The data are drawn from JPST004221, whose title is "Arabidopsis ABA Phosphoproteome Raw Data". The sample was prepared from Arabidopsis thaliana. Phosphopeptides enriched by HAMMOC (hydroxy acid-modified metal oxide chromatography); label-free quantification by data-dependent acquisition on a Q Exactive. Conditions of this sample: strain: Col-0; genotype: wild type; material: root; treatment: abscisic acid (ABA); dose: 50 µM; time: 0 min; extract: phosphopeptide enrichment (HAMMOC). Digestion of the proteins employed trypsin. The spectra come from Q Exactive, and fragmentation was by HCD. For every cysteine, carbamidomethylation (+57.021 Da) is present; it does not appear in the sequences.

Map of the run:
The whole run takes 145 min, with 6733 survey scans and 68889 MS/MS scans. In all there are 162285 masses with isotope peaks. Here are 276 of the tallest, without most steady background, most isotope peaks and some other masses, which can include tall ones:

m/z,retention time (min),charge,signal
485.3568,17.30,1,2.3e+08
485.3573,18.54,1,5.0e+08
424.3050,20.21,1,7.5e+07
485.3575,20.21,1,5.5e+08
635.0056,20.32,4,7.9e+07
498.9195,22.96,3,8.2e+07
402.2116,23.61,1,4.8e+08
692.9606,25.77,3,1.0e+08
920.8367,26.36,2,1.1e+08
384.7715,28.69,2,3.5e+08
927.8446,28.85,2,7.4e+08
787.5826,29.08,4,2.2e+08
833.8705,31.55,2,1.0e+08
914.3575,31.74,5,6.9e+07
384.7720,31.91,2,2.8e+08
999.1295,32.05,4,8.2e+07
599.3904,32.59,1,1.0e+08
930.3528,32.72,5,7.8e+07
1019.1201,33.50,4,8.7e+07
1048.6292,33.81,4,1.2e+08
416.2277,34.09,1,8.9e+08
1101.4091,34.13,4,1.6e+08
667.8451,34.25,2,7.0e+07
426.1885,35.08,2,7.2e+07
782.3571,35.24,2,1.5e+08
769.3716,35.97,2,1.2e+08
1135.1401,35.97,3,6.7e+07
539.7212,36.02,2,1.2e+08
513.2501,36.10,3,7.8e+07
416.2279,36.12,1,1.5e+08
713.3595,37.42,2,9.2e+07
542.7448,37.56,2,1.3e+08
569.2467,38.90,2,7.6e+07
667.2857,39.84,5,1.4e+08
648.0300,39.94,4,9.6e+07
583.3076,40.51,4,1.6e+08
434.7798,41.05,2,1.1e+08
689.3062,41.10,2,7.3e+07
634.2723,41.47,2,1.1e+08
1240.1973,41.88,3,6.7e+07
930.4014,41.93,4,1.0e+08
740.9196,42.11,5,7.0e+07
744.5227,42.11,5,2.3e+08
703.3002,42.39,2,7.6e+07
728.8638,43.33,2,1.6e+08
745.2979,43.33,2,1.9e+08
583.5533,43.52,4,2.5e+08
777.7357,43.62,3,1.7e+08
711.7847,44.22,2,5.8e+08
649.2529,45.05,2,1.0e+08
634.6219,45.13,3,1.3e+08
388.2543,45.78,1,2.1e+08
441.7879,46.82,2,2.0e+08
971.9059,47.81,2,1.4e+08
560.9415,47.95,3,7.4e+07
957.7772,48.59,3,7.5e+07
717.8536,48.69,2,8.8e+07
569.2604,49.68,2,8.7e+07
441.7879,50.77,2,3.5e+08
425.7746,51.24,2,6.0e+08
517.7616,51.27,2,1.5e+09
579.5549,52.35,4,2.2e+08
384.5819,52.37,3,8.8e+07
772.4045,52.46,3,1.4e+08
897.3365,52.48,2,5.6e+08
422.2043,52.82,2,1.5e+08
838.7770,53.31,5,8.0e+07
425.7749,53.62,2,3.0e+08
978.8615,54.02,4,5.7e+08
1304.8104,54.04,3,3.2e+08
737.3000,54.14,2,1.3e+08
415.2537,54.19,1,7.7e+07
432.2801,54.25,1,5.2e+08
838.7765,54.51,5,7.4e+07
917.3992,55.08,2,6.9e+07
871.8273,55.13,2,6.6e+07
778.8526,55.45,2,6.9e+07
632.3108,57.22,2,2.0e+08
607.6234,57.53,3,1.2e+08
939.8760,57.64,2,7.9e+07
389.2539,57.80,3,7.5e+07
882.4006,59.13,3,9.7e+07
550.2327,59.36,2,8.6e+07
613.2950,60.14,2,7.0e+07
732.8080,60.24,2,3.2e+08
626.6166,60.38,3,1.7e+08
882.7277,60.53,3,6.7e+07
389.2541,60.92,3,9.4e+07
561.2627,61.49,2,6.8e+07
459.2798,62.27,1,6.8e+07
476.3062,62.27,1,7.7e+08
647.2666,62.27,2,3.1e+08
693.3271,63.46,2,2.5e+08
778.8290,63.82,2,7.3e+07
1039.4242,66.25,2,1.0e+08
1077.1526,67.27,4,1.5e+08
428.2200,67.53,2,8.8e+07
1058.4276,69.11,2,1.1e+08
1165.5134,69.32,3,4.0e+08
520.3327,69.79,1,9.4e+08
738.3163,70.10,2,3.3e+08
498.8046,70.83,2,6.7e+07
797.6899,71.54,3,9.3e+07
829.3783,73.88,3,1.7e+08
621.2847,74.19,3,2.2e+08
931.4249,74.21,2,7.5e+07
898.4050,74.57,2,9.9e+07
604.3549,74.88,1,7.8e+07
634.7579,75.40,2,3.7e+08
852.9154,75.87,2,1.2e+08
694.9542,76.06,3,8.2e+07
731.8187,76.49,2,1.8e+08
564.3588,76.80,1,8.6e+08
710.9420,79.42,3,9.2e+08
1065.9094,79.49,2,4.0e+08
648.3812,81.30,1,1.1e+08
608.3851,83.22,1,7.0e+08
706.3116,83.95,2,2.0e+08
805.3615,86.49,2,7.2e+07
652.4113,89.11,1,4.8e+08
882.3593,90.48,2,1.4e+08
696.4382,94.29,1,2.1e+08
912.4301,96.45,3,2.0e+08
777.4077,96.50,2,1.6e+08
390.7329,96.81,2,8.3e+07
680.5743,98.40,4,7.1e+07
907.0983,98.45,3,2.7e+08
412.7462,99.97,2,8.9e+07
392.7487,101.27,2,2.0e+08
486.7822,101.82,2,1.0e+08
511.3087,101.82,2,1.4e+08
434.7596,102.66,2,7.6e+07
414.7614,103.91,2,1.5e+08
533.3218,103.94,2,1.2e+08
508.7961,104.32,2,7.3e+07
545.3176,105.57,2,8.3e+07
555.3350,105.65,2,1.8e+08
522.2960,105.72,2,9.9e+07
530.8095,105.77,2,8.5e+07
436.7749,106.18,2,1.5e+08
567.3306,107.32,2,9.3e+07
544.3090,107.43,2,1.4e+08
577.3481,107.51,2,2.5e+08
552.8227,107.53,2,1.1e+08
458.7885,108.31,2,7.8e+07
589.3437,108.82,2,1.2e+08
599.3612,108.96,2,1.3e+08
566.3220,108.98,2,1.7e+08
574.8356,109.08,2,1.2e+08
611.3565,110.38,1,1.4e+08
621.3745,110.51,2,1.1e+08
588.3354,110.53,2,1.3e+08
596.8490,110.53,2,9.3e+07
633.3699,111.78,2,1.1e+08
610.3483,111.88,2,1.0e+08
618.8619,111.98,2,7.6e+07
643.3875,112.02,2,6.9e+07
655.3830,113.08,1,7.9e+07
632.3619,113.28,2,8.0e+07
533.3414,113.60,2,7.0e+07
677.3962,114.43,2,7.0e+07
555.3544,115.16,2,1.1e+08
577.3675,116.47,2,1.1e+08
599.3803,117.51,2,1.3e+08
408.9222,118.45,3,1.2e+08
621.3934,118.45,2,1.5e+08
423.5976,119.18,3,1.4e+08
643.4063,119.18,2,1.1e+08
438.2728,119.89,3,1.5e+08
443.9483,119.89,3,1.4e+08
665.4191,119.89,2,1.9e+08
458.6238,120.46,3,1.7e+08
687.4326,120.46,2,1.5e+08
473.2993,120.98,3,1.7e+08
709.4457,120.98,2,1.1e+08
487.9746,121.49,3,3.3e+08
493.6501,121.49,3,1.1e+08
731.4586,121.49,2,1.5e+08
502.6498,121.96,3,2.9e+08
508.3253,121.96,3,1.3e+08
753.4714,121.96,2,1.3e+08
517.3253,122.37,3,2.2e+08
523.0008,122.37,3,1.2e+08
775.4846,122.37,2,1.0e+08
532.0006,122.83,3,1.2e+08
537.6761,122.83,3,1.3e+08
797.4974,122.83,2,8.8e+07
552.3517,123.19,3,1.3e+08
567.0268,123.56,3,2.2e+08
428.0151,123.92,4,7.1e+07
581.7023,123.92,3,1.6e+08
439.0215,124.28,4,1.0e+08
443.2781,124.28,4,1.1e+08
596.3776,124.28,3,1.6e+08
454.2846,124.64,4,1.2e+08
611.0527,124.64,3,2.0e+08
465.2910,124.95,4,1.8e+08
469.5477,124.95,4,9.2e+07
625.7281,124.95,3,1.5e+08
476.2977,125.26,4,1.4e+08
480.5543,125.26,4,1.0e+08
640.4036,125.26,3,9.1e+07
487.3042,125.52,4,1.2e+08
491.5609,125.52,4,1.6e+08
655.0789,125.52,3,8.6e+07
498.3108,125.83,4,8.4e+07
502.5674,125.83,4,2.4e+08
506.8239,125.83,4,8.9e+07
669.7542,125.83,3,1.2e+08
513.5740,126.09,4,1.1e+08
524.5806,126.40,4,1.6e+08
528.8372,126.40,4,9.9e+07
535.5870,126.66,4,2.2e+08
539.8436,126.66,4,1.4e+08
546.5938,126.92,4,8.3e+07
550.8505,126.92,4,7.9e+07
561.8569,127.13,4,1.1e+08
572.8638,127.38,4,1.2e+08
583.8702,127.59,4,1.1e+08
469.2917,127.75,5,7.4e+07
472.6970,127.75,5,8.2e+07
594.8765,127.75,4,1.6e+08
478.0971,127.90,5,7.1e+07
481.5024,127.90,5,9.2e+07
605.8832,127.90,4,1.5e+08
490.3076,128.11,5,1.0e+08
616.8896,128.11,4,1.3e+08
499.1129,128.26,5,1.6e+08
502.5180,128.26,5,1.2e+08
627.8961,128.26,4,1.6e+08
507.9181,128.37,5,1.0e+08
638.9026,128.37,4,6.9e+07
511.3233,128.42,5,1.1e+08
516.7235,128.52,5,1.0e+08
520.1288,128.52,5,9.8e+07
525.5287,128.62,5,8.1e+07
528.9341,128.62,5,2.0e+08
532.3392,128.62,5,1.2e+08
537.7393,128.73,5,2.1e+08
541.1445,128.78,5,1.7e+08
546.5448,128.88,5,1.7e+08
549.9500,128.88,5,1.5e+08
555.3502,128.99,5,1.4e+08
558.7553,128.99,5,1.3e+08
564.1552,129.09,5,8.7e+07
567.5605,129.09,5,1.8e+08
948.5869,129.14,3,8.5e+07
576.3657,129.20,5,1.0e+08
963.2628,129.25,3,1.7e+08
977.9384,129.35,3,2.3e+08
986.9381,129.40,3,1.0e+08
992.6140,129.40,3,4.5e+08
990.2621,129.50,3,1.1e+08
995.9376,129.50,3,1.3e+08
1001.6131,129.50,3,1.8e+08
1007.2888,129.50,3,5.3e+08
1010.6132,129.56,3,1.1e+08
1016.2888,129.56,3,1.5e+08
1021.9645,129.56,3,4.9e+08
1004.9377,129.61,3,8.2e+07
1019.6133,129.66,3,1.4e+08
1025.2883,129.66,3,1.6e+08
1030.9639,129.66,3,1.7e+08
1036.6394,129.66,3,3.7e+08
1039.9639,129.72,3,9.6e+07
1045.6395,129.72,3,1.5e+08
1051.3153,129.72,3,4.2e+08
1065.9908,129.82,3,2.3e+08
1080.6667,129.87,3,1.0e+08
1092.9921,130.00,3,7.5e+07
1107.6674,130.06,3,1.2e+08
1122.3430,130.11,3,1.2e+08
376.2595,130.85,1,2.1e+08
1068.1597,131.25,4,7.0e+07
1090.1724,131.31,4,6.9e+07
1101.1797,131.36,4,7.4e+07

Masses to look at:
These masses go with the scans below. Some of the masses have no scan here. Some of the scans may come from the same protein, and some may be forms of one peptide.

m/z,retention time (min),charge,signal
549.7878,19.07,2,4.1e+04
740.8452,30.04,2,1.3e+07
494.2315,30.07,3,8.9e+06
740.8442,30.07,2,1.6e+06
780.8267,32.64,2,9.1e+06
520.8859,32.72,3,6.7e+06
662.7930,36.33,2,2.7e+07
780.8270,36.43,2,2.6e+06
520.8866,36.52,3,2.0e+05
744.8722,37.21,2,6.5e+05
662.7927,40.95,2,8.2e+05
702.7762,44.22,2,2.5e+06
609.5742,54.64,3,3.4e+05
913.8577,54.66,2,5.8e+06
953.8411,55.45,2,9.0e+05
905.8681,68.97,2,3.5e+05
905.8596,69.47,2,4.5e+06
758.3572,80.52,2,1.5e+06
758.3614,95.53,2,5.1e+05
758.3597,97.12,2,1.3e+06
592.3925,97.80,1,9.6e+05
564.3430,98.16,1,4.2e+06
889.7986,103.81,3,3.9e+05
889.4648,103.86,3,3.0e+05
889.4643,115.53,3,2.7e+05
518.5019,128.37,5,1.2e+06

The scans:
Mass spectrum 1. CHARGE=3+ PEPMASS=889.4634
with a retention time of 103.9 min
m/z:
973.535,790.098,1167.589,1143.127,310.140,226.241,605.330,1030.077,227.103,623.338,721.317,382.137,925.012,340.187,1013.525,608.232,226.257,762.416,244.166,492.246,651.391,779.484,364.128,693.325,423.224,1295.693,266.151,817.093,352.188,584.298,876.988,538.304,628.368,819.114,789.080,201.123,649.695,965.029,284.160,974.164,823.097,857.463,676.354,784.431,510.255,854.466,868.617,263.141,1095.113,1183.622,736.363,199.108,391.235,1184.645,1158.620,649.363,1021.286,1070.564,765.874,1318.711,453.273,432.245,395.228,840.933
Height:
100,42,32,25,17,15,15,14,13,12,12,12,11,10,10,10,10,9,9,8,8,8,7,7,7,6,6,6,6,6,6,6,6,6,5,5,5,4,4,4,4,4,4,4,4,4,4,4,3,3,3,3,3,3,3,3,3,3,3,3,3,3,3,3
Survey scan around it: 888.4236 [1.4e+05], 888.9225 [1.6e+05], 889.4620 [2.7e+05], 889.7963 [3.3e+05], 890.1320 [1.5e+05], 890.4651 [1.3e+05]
Fragment matches:
199.108	int. TP
201.123	b2
227.103	int. PE
244.166	y2
284.160	b3-H3PO4
340.187	int. PEL
364.128	b3-H2O
382.137	b3
391.235	int. PPPV
423.224	int. PEPV
432.245	y4
510.255	b5-H3PO4
538.304	int. PPPVF
584.298	y11²⁺
608.232	b5
623.338	b6-H3PO4
628.368	y6
651.391	int. PPPVFI
693.325	a6
721.317	b6
762.416	y21³⁺
854.466	y8
925.012	y17²⁺
965.029	y18-NH3²⁺
973.535	y18²⁺
1030.077	y19²⁺
1143.127	y21²⁺
1167.589	y11
1184.645	y22-H3PO4²⁺
1295.693	y12
Rank 1: IST(ph)PELPPPVFIKPESPEPVSTPK (confidence 90%)
Protein: AT4g05150/C17L7_70 (At4g05150, Q940N7)

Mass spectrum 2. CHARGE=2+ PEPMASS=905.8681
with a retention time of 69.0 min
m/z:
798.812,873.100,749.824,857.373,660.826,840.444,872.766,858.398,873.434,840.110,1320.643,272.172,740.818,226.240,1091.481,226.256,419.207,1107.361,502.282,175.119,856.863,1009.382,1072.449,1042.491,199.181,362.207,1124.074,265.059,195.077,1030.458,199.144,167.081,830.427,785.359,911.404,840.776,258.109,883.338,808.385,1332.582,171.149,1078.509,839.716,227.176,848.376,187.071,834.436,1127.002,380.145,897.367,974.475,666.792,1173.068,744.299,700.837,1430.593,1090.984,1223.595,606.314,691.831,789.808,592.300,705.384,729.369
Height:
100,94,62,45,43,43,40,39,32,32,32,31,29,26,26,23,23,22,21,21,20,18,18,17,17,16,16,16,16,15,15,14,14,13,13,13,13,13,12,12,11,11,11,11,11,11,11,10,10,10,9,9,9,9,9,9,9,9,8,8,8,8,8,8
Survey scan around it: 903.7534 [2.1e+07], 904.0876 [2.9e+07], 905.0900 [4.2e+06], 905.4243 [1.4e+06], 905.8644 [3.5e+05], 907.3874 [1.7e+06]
Fragment matches:
175.119	y1
502.282	y4
666.792	y12²⁺
729.369	y7-H3PO4
749.824	y14-H3PO4²⁺
785.359	b8-H3PO4
789.808	y14-H2O²⁺
798.812	y14²⁺
830.427	y8-H3PO4
856.863	precursor-H3PO4²⁺
883.338	b8
974.475	y10-H3PO4
1072.449	y10
1332.582	y12
Rank 1: DVPS(ph)PYGSTSS(ph)APVMR (confidence 50%); DVPS(ph)PYGSTS(ph)SAPVMR (confidence 35%)
The fragments leave the site open.
Protein: AT4g05150/C17L7_70 (At4g05150, Q940N7)

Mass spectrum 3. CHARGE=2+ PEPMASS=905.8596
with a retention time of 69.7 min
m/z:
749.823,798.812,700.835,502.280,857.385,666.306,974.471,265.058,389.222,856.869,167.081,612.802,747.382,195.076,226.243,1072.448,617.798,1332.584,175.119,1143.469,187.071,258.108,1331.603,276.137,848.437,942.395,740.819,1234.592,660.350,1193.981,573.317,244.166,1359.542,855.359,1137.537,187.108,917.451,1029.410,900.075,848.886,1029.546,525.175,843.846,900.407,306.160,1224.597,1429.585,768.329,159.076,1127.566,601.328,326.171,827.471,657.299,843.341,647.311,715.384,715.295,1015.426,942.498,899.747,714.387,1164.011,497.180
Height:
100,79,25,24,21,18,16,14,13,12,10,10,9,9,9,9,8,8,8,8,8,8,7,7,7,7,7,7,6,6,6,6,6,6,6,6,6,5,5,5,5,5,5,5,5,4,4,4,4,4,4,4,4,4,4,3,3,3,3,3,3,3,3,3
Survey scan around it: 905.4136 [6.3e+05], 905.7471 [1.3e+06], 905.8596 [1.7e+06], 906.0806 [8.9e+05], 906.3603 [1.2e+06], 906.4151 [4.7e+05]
Fragment matches:
159.076	int. SA
175.119	y1
187.108	a2
265.058	int. PS(ph)
306.160	y2
502.280	y4
525.175	int. PS(ph)PY
573.317	y5
617.798	y12-H3PO4²⁺
660.350	y6
747.382	y7
749.823	y14-H3PO4²⁺
798.812	y14²⁺
848.437	y8
856.869	precursor-H3PO4²⁺
917.451	y9-H3PO4
974.471	y10-H3PO4
1015.426	y9
1072.448	y10
1137.537	y11-H3PO4
1234.592	y12-H3PO4
Rank 1: DVPS(ph)PYGS(ph)TSSAPVMR (confidence 95%)
Protein: AT4g05150/C17L7_70 (At4g05150, Q940N7)

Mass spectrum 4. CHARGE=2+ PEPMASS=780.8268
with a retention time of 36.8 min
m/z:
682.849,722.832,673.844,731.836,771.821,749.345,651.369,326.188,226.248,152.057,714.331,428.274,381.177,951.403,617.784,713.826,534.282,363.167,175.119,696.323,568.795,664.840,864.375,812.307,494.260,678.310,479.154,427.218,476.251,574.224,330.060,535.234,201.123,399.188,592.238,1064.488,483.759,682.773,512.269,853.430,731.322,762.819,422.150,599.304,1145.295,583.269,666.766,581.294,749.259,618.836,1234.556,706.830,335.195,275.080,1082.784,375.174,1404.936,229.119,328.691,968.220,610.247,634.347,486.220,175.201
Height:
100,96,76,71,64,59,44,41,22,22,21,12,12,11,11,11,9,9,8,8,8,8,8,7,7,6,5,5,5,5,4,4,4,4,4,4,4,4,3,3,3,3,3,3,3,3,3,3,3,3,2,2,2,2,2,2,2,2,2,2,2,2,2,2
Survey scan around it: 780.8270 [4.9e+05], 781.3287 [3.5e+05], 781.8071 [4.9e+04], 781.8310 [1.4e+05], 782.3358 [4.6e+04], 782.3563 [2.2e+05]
Fragment matches:
175.119	y1
201.123	a2
229.119	b2
326.188	y6-H3PO4²⁺
375.174	y6²⁺
399.188	b4-H3PO4
427.218	y8-H3PO4²⁺
428.274	y3
479.154	b4-H2O
483.759	y9-H3PO4²⁺
512.269	b5-H3PO4
534.282	y10-H3PO4²⁺
583.269	y10²⁺
592.238	b5-H2O
599.304	b6-H3PO4
610.247	b5
617.784	y11-H3PO4²⁺
651.369	y6-H3PO4
666.766	y11²⁺
714.331	b7-H3PO4
731.836	precursor-H3PO4²⁺
749.345	y6
771.821	precursor-H2O²⁺
812.307	b7
853.430	y8-H3PO4
864.375	y7
951.403	y8
1064.488	y9
1234.556	y11-H3PO4
Rank 1: EVS(ph)TLSDPGS(ph)PRR (confidence 99%)
Protein: AT4g05150/C17L7_70 (At4g05150, Q940N7)

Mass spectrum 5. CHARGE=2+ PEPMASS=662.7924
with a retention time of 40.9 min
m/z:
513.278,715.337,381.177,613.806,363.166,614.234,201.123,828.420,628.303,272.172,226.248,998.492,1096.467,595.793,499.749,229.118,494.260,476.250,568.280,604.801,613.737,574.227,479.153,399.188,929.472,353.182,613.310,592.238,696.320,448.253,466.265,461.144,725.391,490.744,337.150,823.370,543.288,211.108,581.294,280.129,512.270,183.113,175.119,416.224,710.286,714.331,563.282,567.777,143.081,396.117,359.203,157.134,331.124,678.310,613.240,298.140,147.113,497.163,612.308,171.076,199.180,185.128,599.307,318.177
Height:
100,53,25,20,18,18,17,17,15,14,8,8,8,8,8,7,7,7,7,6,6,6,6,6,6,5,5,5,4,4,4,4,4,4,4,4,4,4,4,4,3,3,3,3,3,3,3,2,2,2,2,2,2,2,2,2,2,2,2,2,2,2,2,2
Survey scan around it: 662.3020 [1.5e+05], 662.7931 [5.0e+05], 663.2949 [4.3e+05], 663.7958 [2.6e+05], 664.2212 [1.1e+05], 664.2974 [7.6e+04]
Compared with scan 4, this peptide measures about 236.07 Da lighter. The peaks in common include that scan's b2 and y1. Moved by the same mass: scan 4's y6 to 513.278 (y5 here), y7 to 628.303 (y6 here), y8 to 715.337 (y7 here), y9 to 828.420 (y8 here).
Fragment matches:
175.119	y1
201.123	a2
211.108	b2-H2O
229.118	b2
272.172	y2
298.140	b3-H3PO4
359.203	y3
396.117	b3
399.188	b4-H3PO4
416.224	y4
479.153	b4-H2O
497.163	b4
499.749	y10-H3PO4²⁺
512.270	b5-H3PO4
513.278	y5
592.238	b5-H2O
599.307	b6-H3PO4
613.806	precursor-H3PO4²⁺
628.303	y6
714.331	b7-H3PO4
715.337	y7
828.420	y8
929.472	y9
998.492	y10-H3PO4
1096.467	y10
Rank 1: EVS(ph)TLSDPGSPR (confidence 99%)
Protein: AT4g05150/C17L7_70 (At4g05150, Q940N7)

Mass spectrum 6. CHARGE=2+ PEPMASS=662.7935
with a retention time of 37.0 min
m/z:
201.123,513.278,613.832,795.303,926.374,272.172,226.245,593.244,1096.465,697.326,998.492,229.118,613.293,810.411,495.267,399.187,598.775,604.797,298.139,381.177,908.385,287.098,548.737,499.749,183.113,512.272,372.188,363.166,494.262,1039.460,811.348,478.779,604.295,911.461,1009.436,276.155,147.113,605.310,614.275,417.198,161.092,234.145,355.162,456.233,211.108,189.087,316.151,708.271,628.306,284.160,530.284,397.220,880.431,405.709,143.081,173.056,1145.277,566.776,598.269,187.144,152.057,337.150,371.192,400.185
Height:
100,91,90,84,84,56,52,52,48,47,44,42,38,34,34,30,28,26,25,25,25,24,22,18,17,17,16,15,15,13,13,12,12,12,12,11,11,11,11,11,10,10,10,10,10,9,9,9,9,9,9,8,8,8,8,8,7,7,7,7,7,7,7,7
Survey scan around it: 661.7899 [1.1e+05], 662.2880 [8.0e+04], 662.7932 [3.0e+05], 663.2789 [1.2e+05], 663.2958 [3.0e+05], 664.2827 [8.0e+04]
Same precursor as scan 5, but 4 min earlier. A modification may sit on another residue here, which would move the fragments between the two sites. The peaks in common include that scan's b2, y2 and y10.
Fragment matches:
161.092	int. ST-CO
189.087	int. ST
201.123	a2
211.108	b2-H2O
229.118	b2
272.172	y2
298.139	b3-H2O
316.151	b3
399.187	b4-H2O
405.709	y8-H3PO4²⁺
417.198	b4
456.233	y9-H3PO4²⁺
495.267	y5-H3PO4
499.749	y10-H3PO4²⁺
512.272	b5-H2O
530.284	b5
548.737	y10²⁺
593.244	y5
598.269	y11²⁺
697.326	y7-H3PO4
708.271	y6
795.303	y7
810.411	y8-H3PO4
908.385	y8
911.461	y9-H3PO4
998.492	y10-H3PO4
1009.436	y9
1096.465	y10
Rank 1: EVSTLSDPGS(ph)PR (confidence 95%); EVSTLS(ph)DPGSPR (confidence 5%)
The fragments leave the site open.
Protein: AT4g05150/C17L7_70 (At4g05150, Q940N7)

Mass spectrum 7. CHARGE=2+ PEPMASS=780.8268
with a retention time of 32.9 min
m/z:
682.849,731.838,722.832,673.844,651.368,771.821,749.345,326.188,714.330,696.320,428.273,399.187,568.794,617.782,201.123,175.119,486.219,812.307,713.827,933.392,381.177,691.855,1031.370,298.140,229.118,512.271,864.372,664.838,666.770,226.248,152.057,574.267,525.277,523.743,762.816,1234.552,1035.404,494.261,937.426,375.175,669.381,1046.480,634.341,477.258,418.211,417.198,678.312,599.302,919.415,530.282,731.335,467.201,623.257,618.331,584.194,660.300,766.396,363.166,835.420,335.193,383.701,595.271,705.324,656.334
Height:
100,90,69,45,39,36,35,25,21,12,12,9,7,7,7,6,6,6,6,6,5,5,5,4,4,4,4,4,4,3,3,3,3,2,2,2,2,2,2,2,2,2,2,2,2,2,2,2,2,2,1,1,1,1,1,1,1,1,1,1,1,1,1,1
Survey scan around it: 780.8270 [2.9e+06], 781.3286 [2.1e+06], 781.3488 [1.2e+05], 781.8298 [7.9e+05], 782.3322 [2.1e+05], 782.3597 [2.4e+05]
Same precursor as scan 4, but 4 min earlier. A modification may sit on another residue here, which would move the fragments between the two sites. Recurring here: that scan's b2, b7, y1, y3, y6, y6²⁺, y7 and y11²⁺.
Fragment matches:
175.119	y1
201.123	a2
229.118	b2
298.140	b3-H2O
326.188	y6-H3PO4²⁺
375.175	y6²⁺
383.701	y7-H3PO4²⁺
399.187	b4-H2O
417.198	b4
428.273	y3
467.201	y8-H3PO4²⁺
512.271	b5-H2O
523.743	y9-H3PO4²⁺
530.282	b5
574.267	y10-H3PO4²⁺
595.271	y4
599.302	b6-H3PO4
617.782	y11-H3PO4²⁺
623.257	y10²⁺
651.368	y6-H3PO4
666.770	y11²⁺
714.330	b7-H3PO4
731.335	y6-H2O
731.838	precursor-H3PO4²⁺
749.345	y6
766.396	y7-H3PO4
771.821	precursor-H2O²⁺
812.307	b7
864.372	y7
933.392	y8-H3PO4
1031.370	y8
1035.404	b10-H3PO4
1046.480	y9-H3PO4
1234.552	y11-H3PO4
Rank 1: EVSTLS(ph)DPGS(ph)PRR (confidence 99%)
Protein: AT4g05150/C17L7_70 (At4g05150, Q940N7)

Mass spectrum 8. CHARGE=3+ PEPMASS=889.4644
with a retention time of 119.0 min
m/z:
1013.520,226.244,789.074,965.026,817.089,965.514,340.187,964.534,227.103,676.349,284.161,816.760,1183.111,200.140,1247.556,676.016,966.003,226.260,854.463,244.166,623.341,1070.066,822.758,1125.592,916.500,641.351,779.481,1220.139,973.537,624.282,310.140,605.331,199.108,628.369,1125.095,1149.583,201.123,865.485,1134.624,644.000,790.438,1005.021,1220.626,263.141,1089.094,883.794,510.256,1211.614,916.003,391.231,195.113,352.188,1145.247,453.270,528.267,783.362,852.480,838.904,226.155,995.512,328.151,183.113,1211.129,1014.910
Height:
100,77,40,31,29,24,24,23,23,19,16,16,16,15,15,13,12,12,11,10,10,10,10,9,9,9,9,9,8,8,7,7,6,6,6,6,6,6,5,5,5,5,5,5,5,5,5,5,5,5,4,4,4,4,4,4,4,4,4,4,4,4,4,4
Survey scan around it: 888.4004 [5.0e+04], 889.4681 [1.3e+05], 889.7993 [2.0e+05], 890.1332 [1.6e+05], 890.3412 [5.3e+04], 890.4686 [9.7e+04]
The same precursor as scan 1, but 15 min later. A modification may sit on another residue here, which would move the fragments between the two sites. The peaks in common include that scan's b2, y2, y6 and y8.
Fragment matches:
183.113	b2-H2O
201.123	b2
226.155	y2-H2O
244.166	y2
284.161	b3-H2O
310.140	int. TPE-H2O
328.151	int. TPE
340.187	int. PEL
510.256	b5-H2O
528.267	b5
623.341	b6-H2O
624.282	y11²⁺
628.369	y6
641.351	b6
789.074	y21³⁺
822.758	y22³⁺
854.463	y8
883.794	precursor-NH3³⁺
916.003	y17-H3PO4²⁺
916.500	y17-H3PO4²⁺ 13C
964.534	y18-H3PO4²⁺
1013.520	y18²⁺
1070.066	y19²⁺
1149.583	y11-H3PO4
1183.111	y21²⁺
1247.556	y11
Rank 1: ISTPELPPPVFIKPES(ph)PEPVSTPK (confidence 90%)
Protein: AT4g05150/C17L7_70 (At4g05150, Q940N7)

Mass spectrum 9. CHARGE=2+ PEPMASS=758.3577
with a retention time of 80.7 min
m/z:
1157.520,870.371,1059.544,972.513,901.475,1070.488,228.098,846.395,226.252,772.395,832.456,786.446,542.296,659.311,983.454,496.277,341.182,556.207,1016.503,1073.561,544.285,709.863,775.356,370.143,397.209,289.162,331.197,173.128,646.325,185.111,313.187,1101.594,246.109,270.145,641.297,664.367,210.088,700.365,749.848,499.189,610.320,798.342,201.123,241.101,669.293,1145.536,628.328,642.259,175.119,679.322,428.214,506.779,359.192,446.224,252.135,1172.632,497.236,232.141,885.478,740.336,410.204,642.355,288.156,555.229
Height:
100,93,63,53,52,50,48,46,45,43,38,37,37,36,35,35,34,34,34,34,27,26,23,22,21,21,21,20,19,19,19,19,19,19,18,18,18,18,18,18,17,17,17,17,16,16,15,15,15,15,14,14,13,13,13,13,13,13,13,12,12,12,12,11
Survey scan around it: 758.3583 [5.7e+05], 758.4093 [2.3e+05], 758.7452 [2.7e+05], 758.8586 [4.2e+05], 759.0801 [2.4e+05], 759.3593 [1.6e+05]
Fragment matches:
173.128	int. SI-CO
175.119	y1
201.123	int. SI
228.098	b3-H2O
246.109	b3
270.145	int. SSI-H2O
288.156	int. SSI
289.162	y2
331.197	a4
341.182	b4-H2O
359.192	b4
428.214	b5-H2O
446.224	b5
544.285	y5-H3PO4
555.229	y4
628.328	b7-H2O
642.259	y5
659.311	y6-H3PO4
679.322	y12²⁺
749.848	precursor-NH3²⁺
772.395	y7-H3PO4
870.371	y7
885.478	y8-H3PO4
972.513	y9-H3PO4
983.454	y8
1059.544	y10-H3PO4
1070.488	y9
1157.520	y10
1172.632	y11-H3PO4
Rank 1: ASSISSLLDSS(ph)VNR (confidence 80%); ASSISSLLDS(ph)SVNR (confidence 15%)
The fragments leave the site open.
Protein: AT4g05150/C17L7_70 (At4g05150, Q940N7)

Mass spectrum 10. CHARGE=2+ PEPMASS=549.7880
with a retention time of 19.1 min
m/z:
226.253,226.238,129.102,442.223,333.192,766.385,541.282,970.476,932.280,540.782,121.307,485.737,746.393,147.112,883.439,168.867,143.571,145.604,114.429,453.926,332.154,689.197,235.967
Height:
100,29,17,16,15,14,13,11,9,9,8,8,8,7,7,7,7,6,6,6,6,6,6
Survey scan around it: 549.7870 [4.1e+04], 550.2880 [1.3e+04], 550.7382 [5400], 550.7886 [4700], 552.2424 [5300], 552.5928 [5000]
Fragment matches:
129.102	y1-H2O
147.112	y1
333.192	y2
442.223	y7²⁺
485.737	y8²⁺
540.782	precursor-H2O²⁺
541.282	precursor-NH3²⁺
746.393	y6
766.385	b7
883.439	y7
970.476	y8
Rank 1: KSHLGNEWK (confidence 99%)
Protein: Small ribosomal subunit protein uS12y (RPS23B, P49201)

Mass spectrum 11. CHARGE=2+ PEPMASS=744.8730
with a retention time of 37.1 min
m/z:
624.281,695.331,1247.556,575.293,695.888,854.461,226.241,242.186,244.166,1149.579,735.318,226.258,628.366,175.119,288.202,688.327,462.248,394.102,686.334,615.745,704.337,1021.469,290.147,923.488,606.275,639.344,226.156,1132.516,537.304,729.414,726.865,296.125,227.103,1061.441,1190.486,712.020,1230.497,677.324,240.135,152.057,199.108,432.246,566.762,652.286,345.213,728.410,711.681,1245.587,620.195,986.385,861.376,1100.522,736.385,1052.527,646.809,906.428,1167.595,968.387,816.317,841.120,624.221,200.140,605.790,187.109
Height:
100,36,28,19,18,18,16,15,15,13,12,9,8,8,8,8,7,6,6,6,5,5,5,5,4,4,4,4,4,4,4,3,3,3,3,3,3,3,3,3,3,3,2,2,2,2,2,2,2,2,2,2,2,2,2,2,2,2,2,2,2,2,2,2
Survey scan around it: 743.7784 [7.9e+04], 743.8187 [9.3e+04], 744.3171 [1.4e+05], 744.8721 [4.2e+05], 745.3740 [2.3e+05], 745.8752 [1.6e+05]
Relative to scan 1, this peptide measures about 1177.64 Da lighter. Shared peaks include that scan's y2, y4, y6 and y8.
Fragment matches:
187.109	int. VS
199.108	int. TP
226.156	y2-H2O
227.103	int. PE
242.186	b2
244.166	y2
345.213	y3
394.102	int. PES(ph)
432.246	y4
462.248	y9-H3PO4²⁺
537.304	b5-H3PO4
575.293	y11-H3PO4²⁺
620.195	int. PES(ph)PE
624.281	y11²⁺
628.366	y6
639.344	y12-H3PO4²⁺
688.327	y12²⁺
695.888	precursor-H3PO4²⁺
854.461	y8
861.376	b7
923.488	y9-H3PO4
1021.469	y9
1052.527	y10-H3PO4
1149.579	y11-H3PO4
1245.587	b11
1247.556	y11
Rank 1: IKPES(ph)PEPVSTPK (confidence 99%)
Protein: AT4g05150/C17L7_70 (At4g05150, Q940N7)

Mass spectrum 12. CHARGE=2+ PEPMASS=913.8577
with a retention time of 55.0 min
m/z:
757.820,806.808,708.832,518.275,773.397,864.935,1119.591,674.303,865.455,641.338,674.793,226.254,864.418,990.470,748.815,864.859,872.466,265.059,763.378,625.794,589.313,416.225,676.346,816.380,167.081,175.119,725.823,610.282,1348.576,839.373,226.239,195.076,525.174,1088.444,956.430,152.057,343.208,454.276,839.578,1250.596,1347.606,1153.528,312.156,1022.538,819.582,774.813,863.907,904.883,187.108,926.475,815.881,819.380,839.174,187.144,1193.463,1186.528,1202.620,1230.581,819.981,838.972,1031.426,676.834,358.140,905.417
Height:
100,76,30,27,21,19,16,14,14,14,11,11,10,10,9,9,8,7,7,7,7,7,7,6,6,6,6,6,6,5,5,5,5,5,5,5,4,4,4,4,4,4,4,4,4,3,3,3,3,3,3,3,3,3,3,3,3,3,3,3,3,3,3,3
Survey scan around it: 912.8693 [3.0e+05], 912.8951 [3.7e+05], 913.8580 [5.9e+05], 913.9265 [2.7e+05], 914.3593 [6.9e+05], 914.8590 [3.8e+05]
Against scan 3, this peptide measures about 16.00 Da heavier. The peaks in common include scan 3's y1. Moved by the same mass: that scan's y4 to 518.275, y5 to 589.313, y6 to 676.346, y7 to 763.378, y8 to 864.418.
Fragment matches:
175.119	y1
187.108	a2
265.059	int. PS(ph)
312.156	b3
454.276	y4-CH4SO
518.275	y4
525.174	int. PS(ph)PY
589.313	y5
625.794	y12-H3PO4²⁺
676.346	y6
757.820	y14-H3PO4²⁺
763.378	y7
774.813	y14-CH4SO²⁺
806.808	y14²⁺
864.418	y8
990.470	y10-H3PO4
1031.426	y9
1088.444	y10
1153.528	y11-H3PO4
1250.596	y12-H3PO4
Rank 1: DVPS(ph)PYGS(ph)TSSAPVM(ox)R (confidence 95%)
Protein: AT4g05150/C17L7_70 (At4g05150, Q940N7)

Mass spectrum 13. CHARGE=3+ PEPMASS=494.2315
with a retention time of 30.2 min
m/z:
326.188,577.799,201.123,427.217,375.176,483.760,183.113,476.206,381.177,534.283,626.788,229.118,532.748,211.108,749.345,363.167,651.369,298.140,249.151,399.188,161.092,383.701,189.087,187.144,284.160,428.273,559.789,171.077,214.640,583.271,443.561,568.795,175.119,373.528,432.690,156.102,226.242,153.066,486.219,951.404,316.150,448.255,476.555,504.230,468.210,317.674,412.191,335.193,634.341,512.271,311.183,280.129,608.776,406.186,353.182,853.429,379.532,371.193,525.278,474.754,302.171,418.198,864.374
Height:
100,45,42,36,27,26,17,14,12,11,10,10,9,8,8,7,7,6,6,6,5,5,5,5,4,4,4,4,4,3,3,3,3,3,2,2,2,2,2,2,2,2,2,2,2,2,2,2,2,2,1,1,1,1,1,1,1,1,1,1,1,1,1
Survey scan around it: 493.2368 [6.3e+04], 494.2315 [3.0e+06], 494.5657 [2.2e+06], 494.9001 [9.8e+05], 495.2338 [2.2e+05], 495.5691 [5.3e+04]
Against scan 4, this peptide measures about 79.97 Da lighter. Shared peaks include that scan's b2, y1, y3, y6, y6²⁺, y7, y8 and y10²⁺. Shifted by that mass, divided by the ion's charge: that scan's y11²⁺ to 626.788.
Fragment matches:
161.092	int. ST-CO
171.077	int. ST-H2O
175.119	y1
189.087	int. ST
201.123	a2
211.108	b2-H2O
214.640	y3²⁺
229.118	b2
249.151	y4-H3PO4²⁺
284.160	int. STL-H2O
298.140	y4²⁺
302.171	int. STL
316.150	b3
326.188	y6-H3PO4²⁺
375.176	y6²⁺
383.701	y7-H3PO4²⁺
399.188	b4-H2O
418.198	y11³⁺
427.217	y8-H3PO4²⁺
428.273	y3
432.690	y7²⁺
476.206	y8²⁺
483.760	y9-H3PO4²⁺
512.271	b5-H2O
532.748	y9²⁺
534.283	y10-H3PO4²⁺
577.799	y11-H3PO4²⁺
583.271	y10²⁺
626.788	y11²⁺
651.369	y6-H3PO4
749.345	y6
853.429	y8-H3PO4
864.374	y7
951.404	y8
Rank 1: EVSTLSDPGS(ph)PRR (confidence 99%)
Protein: AT4g05150/C17L7_70 (At4g05150, Q940N7)

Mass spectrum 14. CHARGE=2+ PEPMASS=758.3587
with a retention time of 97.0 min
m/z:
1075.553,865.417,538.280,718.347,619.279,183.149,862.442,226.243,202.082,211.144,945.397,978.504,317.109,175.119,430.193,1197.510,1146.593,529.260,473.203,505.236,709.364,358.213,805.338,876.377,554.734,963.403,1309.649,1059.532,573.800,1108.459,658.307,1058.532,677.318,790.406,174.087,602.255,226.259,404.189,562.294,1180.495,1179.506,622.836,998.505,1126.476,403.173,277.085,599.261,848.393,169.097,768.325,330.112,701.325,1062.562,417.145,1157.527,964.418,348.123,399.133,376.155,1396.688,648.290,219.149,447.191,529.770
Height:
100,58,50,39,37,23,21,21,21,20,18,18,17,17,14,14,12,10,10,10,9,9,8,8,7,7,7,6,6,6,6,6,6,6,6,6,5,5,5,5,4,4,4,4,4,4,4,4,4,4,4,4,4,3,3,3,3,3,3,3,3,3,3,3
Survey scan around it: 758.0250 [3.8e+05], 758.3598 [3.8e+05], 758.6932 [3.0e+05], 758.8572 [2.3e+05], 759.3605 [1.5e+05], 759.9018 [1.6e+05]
Fragment matches:
175.119	y1
562.294	y5
677.318	y6
709.364	precursor-H3PO4²⁺
790.406	y7
1157.527	y10
Rank 1: ASSIS(ph)SLLDSSVNR (confidence 65%); ASSISS(ph)LLDSSVNR (confidence 20%)
The fragments leave the site open.
Protein: AT4g05150/C17L7_70 (At4g05150, Q940N7)

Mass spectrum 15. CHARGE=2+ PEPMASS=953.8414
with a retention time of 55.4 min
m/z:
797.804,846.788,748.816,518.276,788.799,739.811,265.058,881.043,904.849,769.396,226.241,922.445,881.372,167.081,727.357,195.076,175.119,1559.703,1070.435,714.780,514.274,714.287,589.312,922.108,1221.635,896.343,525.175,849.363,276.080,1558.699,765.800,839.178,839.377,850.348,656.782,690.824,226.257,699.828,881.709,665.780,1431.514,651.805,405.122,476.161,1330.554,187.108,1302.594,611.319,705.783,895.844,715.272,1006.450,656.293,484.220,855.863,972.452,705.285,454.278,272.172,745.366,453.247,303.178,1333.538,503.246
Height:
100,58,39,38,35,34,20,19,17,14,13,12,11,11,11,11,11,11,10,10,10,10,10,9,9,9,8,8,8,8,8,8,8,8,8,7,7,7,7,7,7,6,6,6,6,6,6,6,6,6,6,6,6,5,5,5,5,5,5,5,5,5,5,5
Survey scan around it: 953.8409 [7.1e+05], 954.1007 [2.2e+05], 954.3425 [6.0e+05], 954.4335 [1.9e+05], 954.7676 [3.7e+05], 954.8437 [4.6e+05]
Fragment matches:
175.119	y1
187.108	a2
454.278	y4-CH4SO
518.276	y4
525.175	int. PS(ph)PY
589.312	y5
665.780	y12-H3PO4²⁺
714.780	y12²⁺
745.366	y7-H3PO4
797.804	y14-H3PO4²⁺
846.788	y14²⁺
896.343	y15²⁺
904.849	precursor-H3PO4²⁺
1070.435	y10-H3PO4
1330.554	y12-H3PO4
Rank 1: DVPS(ph)PYGS(ph)TS(ph)SAPVM(ox)R (confidence 35%); DVPS(ph)PYGS(ph)TSS(ph)APVM(ox)R (confidence 25%); DVPS(ph)PYGST(ph)S(ph)SAPVM(ox)R (confidence 15%); DVPS(ph)PYGST(ph)SS(ph)APVM(ox)R (confidence 10%)
The fragments leave the site open.
Protein: AT4g05150/C17L7_70 (At4g05150, Q940N7)

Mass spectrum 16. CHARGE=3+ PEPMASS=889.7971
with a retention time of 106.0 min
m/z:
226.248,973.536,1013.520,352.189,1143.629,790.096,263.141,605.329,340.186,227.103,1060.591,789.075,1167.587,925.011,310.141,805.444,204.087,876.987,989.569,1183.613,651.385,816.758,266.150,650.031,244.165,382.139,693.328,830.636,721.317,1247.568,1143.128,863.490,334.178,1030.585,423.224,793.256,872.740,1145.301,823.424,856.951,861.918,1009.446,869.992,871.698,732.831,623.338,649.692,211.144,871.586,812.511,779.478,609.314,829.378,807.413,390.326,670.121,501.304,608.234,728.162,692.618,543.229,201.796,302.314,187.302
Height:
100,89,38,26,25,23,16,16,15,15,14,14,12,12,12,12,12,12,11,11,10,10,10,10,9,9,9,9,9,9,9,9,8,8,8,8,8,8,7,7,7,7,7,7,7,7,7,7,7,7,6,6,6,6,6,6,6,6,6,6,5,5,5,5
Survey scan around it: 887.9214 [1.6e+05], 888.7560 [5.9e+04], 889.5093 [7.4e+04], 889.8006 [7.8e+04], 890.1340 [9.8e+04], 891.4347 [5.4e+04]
Fragment matches:
244.165	y2
340.186	int. PEL
382.139	b3
423.224	int. PEPV
608.234	b5
623.338	b6-H3PO4
651.385	int. PPPVFI
721.317	b6
925.011	y17²⁺
973.536	y18²⁺
1143.128	y21²⁺
1143.629	y21²⁺ 13C
1167.587	y11
Rank 1: IST(ph)PELPPPVFIKPESPEPVSTPK at M+1 (confidence 40%); IS(ph)TPELPPPVFIKPESPEPVSTPK at M+1 (confidence 35%)
The fragments leave the site open.
Protein: AT4g05150/C17L7_70 (At4g05150, Q940N7), if the peptide is right

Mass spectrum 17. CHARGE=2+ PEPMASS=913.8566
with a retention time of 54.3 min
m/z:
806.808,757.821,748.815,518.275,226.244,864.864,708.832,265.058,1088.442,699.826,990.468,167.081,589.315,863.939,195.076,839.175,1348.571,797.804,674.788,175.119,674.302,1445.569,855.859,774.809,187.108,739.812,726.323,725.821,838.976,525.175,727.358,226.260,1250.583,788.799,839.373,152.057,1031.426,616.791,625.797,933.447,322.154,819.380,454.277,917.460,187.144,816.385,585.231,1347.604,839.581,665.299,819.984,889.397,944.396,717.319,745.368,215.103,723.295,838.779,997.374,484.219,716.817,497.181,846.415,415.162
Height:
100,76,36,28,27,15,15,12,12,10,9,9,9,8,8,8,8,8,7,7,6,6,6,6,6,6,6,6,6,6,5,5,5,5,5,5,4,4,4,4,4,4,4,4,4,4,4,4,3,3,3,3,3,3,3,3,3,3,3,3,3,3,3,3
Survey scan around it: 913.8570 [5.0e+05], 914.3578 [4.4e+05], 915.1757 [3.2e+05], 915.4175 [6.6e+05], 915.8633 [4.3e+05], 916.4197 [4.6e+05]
Same precursor as scan 12. A modification may sit on another residue here, which would move the fragments between the two sites. The peaks in common include that scan's y1, y4, y5, y9, y10 and y14²⁺.
Fragment matches:
175.119	y1
187.108	a2
215.103	b2
265.058	int. PS(ph)
322.154	y2
454.277	y4-CH4SO
518.275	y4
525.175	int. PS(ph)PY
589.315	y5
625.797	y12-H3PO4²⁺
674.788	y12²⁺
745.368	y7-H3PO4
757.821	y14-H3PO4²⁺
774.809	y14-CH4SO²⁺
797.804	y14-H2O²⁺
806.808	y14²⁺
846.415	y8-H3PO4
864.864	precursor-H3PO4²⁺
933.447	y9-H3PO4
944.396	y8
990.468	y10-H3PO4
1031.426	y9
1088.442	y10
1250.583	y12-H3PO4
1348.571	y12
Rank 1: DVPS(ph)PYGSTSS(ph)APVM(ox)R (confidence 60%); DVPS(ph)PYGSTS(ph)SAPVM(ox)R (confidence 35%); DVPS(ph)PYGST(ph)SSAPVM(ox)R (confidence 5%)
The fragments leave the site open.
Protein: AT4g05150/C17L7_70 (At4g05150, Q940N7)

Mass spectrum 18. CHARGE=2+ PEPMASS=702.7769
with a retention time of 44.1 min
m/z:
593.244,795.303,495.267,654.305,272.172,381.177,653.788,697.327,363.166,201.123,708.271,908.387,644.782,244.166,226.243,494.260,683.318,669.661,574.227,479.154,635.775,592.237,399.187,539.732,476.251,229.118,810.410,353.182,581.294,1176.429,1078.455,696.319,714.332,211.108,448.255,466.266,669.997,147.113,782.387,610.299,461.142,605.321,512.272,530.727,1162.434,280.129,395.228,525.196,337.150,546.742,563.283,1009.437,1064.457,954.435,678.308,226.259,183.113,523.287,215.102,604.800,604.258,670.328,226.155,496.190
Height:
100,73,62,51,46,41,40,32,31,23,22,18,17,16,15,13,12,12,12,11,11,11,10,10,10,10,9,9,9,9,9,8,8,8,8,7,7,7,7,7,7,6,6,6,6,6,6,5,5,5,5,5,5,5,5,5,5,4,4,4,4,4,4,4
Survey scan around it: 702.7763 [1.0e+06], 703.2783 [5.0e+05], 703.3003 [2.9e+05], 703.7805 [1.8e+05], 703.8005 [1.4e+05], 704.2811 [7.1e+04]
Against scan 6, the neutral mass is about 79.97 Da heavier. Recurring here: that scan's b2, y2, y5, y6, y7, y8 and y9. Moved by the same mass: scan 6's y10 to 1176.429.
Fragment matches:
201.123	a2
211.108	b2-H2O
229.118	b2
272.172	y2
399.187	b4-H3PO4
479.154	b4-H2O
495.267	y5-H3PO4
496.190	y4
512.272	b5-H3PO4
539.732	y10-H3PO4²⁺
592.237	b5-H2O
593.244	y5
610.299	y6-H3PO4
653.788	precursor-H3PO4²⁺
697.327	y7-H3PO4
708.271	y6
714.332	b7-H3PO4
795.303	y7
810.410	y8-H3PO4
908.387	y8
1009.437	y9
1078.455	y10-H3PO4
1176.429	y10
Rank 1: EVS(ph)TLSDPGS(ph)PR (confidence 95%)
Protein: AT4g05150/C17L7_70 (At4g05150, Q940N7)

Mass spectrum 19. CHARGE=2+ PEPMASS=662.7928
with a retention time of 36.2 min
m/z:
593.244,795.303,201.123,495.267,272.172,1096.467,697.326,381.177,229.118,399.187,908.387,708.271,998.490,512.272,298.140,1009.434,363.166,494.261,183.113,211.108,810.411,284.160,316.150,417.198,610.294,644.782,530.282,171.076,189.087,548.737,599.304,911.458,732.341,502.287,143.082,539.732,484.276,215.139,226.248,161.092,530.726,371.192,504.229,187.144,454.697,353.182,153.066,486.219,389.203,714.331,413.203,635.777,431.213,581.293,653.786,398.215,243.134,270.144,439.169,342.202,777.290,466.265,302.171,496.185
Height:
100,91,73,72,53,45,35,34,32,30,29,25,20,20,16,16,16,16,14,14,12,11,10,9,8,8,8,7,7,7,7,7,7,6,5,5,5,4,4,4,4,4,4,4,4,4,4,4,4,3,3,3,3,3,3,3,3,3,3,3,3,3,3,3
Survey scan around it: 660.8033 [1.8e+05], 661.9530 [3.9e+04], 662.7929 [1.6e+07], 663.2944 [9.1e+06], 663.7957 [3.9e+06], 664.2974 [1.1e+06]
The same precursor as scan 5, but 5 min earlier. A modification may sit on another residue here, which would move the fragments between the two sites. Shared peaks include scan 5's b2, y2 and y10.
Fragment matches:
161.092	int. ST-CO
171.076	int. ST-H2O
187.144	int. TL-CO
189.087	int. ST
201.123	a2
211.108	b2-H2O
215.139	int. TL
229.118	b2
272.172	y2
284.160	int. STL-H2O
298.140	b3-H2O
302.171	int. STL
316.150	b3
389.203	a4
398.215	y4-H3PO4
399.187	b4-H2O
413.203	int. LSDP
417.198	b4
439.169	y3
454.697	y8²⁺
495.267	y5-H3PO4
502.287	a5
512.272	b5-H2O
530.282	b5
539.732	y10-H2O²⁺
548.737	y10²⁺
593.244	y5
599.304	b6-H2O
610.294	y6-H3PO4
653.786	precursor-H2O²⁺
697.326	y7-H3PO4
708.271	y6
714.331	b7-H2O
732.341	b7
777.290	y7-H2O
795.303	y7
810.411	y8-H3PO4
908.387	y8
911.458	y9-H3PO4
998.490	y10-H3PO4
1009.434	y9
1096.467	y10
Rank 1: EVSTLSDPGS(ph)PR (confidence 99%)
Protein: AT4g05150/C17L7_70 (At4g05150, Q940N7)

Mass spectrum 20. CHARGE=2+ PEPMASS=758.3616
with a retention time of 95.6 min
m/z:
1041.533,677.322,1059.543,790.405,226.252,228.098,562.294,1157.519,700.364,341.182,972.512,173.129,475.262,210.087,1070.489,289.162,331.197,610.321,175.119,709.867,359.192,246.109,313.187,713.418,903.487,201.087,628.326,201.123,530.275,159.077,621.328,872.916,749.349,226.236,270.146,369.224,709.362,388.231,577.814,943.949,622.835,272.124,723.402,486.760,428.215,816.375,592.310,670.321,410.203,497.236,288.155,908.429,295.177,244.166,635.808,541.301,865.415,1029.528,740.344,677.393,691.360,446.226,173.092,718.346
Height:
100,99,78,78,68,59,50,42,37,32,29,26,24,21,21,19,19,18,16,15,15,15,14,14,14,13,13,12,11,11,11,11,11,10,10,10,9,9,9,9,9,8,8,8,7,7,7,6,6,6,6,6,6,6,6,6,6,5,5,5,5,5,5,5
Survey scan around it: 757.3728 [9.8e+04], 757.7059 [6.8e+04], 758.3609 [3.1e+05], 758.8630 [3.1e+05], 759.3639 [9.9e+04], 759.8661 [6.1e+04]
Fragment matches:
159.077	b2
173.129	int. SI-CO
175.119	y1
201.123	int. SI
228.098	b3-H2O
246.109	b3
270.146	int. SSI-H2O
288.155	int. SSI
289.162	y2
331.197	a4
341.182	b4-H2O
359.192	b4
388.231	y3
428.215	b5-H2O
446.226	b5
475.262	y4
486.760	y9-H3PO4²⁺
530.275	y10-H3PO4²⁺
562.294	y5
628.326	b7-H3PO4
635.808	y11²⁺
670.321	y12-H2O²⁺
677.322	y6
709.362	precursor-H3PO4²⁺
709.867	precursor-H3PO4²⁺ 13C
749.349	precursor-H2O²⁺
790.405	y7
903.487	y8
972.512	y9-H3PO4
1059.543	y10-H3PO4
1070.489	y9
1157.519	y10
Rank 1: ASSISS(ph)LLDSSVNR (confidence 90%)
Protein: AT4g05150/C17L7_70 (At4g05150, Q940N7)

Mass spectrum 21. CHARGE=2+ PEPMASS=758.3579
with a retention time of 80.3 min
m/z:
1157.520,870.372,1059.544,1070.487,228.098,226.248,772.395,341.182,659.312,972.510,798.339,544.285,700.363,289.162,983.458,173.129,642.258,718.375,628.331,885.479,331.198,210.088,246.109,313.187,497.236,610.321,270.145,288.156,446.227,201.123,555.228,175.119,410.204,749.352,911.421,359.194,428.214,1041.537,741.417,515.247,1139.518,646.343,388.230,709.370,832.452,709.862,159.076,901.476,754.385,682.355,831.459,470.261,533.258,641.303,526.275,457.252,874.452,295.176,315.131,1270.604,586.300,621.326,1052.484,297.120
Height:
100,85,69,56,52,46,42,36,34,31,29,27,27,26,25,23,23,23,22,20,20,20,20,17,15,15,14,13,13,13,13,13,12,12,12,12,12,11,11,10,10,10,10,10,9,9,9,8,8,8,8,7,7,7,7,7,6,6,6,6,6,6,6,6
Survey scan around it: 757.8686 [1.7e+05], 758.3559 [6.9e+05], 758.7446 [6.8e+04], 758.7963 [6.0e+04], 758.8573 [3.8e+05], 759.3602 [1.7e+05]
Same precursor as scan 20, but 15 min earlier. A modification may sit on another residue here, which would move the fragments between the two sites. Shared peaks include scan 20's b3, b4, b5, y1, y2, y3, y9 and y10.
Fragment matches:
159.076	b2
173.129	int. SI-CO
175.119	y1
201.123	int. SI
228.098	b3-H2O
246.109	b3
270.145	int. SSI-H2O
288.156	int. SSI
289.162	y2
331.198	a4
341.182	b4-H2O
359.194	b4
388.230	y3
428.214	b5-H2O
446.227	b5
457.252	y4-H3PO4
515.247	b6-H2O
533.258	b6
544.285	y5-H3PO4
555.228	y4
628.331	b7-H2O
642.258	y5
646.343	b7
659.312	y6-H3PO4
709.370	precursor-H3PO4²⁺
741.417	b8-H2O
749.352	precursor-H2O²⁺
772.395	y7-H3PO4
870.372	y7
874.452	b9
885.479	y8-H3PO4
972.510	y9-H3PO4
983.458	y8
1052.484	y9-H2O
1059.544	y10-H3PO4
1070.487	y9
1139.518	y10-H2O
1157.520	y10
1270.604	y11
Rank 1: ASSISSLLDSS(ph)VNR (confidence 90%); ASSISSLLDS(ph)SVNR (confidence 5%)
The fragments leave the site open.
Protein: AT4g05150/C17L7_70 (At4g05150, Q940N7)

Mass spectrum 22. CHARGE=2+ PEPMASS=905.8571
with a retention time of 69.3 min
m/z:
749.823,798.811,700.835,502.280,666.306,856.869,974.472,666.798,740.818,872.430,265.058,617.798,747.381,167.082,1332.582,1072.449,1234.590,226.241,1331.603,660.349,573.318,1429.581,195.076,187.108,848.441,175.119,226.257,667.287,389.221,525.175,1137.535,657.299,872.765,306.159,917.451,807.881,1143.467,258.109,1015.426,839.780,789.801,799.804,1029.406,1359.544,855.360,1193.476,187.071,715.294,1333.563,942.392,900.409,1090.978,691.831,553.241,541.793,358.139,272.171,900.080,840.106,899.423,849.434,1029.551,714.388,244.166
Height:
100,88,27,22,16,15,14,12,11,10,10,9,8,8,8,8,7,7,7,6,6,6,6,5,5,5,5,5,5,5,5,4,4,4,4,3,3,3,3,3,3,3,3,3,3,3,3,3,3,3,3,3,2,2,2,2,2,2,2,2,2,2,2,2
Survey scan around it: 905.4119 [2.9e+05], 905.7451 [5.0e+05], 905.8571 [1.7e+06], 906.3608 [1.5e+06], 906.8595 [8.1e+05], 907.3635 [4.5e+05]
The same precursor as scan 3 and at about the same time. The peaks in common include scan 3's y2, y4, y5, y6, y7, y9, y10 and y14²⁺.
Fragment matches:
175.119	y1
187.108	a2
265.058	int. PS(ph)
306.159	y2
502.280	y4
525.175	int. PS(ph)PY
573.318	y5
617.798	y12-H3PO4²⁺
660.349	y6
747.381	y7
749.823	y14-H3PO4²⁺
789.801	y14-H2O²⁺
798.811	y14²⁺
856.869	precursor-H3PO4²⁺
917.451	y9-H3PO4
974.472	y10-H3PO4
1015.426	y9
1072.449	y10
1137.535	y11-H3PO4
1234.590	y12-H3PO4
Rank 1: DVPS(ph)PYGS(ph)TSSAPVMR (confidence 95%)
Protein: AT4g05150/C17L7_70 (At4g05150, Q940N7)

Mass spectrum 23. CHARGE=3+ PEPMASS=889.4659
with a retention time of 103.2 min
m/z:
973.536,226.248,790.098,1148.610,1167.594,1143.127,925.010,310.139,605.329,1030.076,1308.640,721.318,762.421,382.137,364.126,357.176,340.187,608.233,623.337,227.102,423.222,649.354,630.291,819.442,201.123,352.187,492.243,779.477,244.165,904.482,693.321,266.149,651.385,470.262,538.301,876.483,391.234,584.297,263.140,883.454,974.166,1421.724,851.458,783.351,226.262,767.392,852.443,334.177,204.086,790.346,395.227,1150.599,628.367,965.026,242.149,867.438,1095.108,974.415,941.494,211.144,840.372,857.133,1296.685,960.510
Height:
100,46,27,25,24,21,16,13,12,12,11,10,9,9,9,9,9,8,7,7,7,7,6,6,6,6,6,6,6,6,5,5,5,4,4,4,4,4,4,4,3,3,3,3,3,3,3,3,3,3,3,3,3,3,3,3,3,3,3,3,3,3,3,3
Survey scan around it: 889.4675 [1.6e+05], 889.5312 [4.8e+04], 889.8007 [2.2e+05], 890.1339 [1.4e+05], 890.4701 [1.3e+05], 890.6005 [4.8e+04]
Same precursor as scan 8, but 16 min earlier. A modification may sit on another residue here, which would move the fragments between the two sites. Shared peaks include scan 8's b2, y2 and y6.
Fragment matches:
201.123	b2
211.144	int. LP
227.102	int. PE
244.165	y2
340.187	int. PEL
364.126	b3-H2O
382.137	b3
391.234	int. PPPV
423.222	int. PEPV
538.301	int. PPPVF
584.297	y11²⁺
608.233	b5
623.337	b6-H3PO4
628.367	y6
651.385	int. PPPVFI
693.321	a6
721.318	b6
762.421	y21³⁺
819.442	y15-NH3²⁺
876.483	y16²⁺
883.454	precursor-H2O³⁺
925.010	y17²⁺
941.494	y9
965.026	y18-NH3²⁺
973.536	y18²⁺
1030.076	y19²⁺
1143.127	y21²⁺
1167.594	y11
Rank 1: IST(ph)PELPPPVFIKPESPEPVSTPK (confidence 85%); IS(ph)TPELPPPVFIKPESPEPVSTPK (confidence 5%)
The fragments leave the site open.
Protein: AT4g05150/C17L7_70 (At4g05150, Q940N7)

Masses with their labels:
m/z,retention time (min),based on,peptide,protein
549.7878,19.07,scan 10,KSHLGNEWK,RPS23B
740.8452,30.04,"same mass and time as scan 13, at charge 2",EVSTLSDPGS(ph)PRR,AT4g05150/C17L7_70 (Q940N7)
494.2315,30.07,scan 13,EVSTLSDPGS(ph)PRR,AT4g05150/C17L7_70 (Q940N7)
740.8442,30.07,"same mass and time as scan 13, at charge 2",EVSTLSDPGS(ph)PRR,AT4g05150/C17L7_70 (Q940N7)
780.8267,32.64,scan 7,EVSTLS(ph)DPGS(ph)PRR,AT4g05150/C17L7_70 (Q940N7)
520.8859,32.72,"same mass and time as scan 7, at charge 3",EVSTLS(ph)DPGS(ph)PRR,AT4g05150/C17L7_70 (Q940N7)
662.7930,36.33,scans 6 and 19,EVSTLSDPGS(ph)PR,AT4g05150/C17L7_70 (Q940N7)
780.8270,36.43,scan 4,EVS(ph)TLSDPGS(ph)PRR,AT4g05150/C17L7_70 (Q940N7)
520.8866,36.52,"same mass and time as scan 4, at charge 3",EVS(ph)TLSDPGS(ph)PRR,AT4g05150/C17L7_70 (Q940N7)
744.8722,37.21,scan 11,IKPES(ph)PEPVSTPK,AT4g05150/C17L7_70 (Q940N7)
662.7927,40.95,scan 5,EVS(ph)TLSDPGSPR,AT4g05150/C17L7_70 (Q940N7)
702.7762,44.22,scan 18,EVS(ph)TLSDPGS(ph)PR,AT4g05150/C17L7_70 (Q940N7)
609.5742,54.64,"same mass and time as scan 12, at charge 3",DVPS(ph)PYGS(ph)TSSAPVM(ox)R,AT4g05150/C17L7_70 (Q940N7)
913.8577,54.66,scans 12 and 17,DVPS(ph)PYGS(ph)TSSAPVM(ox)R,AT4g05150/C17L7_70 (Q940N7)
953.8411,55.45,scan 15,DVPS(ph)PYGS(ph)TS(ph)SAPVM(ox)R (site uncertain),AT4g05150/C17L7_70 (Q940N7)
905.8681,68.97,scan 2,DVPS(ph)PYGSTSS(ph)APVMR (site uncertain),AT4g05150/C17L7_70 (Q940N7)
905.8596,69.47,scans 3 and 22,DVPS(ph)PYGS(ph)TSSAPVMR,AT4g05150/C17L7_70 (Q940N7)
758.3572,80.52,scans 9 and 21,ASSISSLLDSS(ph)VNR (site uncertain),AT4g05150/C17L7_70 (Q940N7)
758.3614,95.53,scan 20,ASSISS(ph)LLDSSVNR,AT4g05150/C17L7_70 (Q940N7)
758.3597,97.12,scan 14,ASSIS(ph)SLLDSSVNR (site uncertain),AT4g05150/C17L7_70 (Q940N7)
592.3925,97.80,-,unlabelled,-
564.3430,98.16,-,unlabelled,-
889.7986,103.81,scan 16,IST(ph)PELPPPVFIKPESPEPVSTPK at M+1 (only a guess),"AT4g05150/C17L7_70 (Q940N7), if the peptide is right"
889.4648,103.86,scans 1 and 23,IST(ph)PELPPPVFIKPESPEPVSTPK,AT4g05150/C17L7_70 (Q940N7)
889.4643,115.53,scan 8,ISTPELPPPVFIKPES(ph)PEPVSTPK,AT4g05150/C17L7_70 (Q940N7)
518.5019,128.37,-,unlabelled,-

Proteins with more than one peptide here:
- Scans 1, 2, 3, 4, 5, 6, 7, 8, 9, 11, 12, 13, 14, 15, 17, 18, 19, 20, 21, 22 and 23: 6 peptides of AT4g05150/C17L7_70 (At4g05150, Q940N7). These scans cover residues 175-188 and 261-313 of its 477 residues. Scan 16 may belong here too.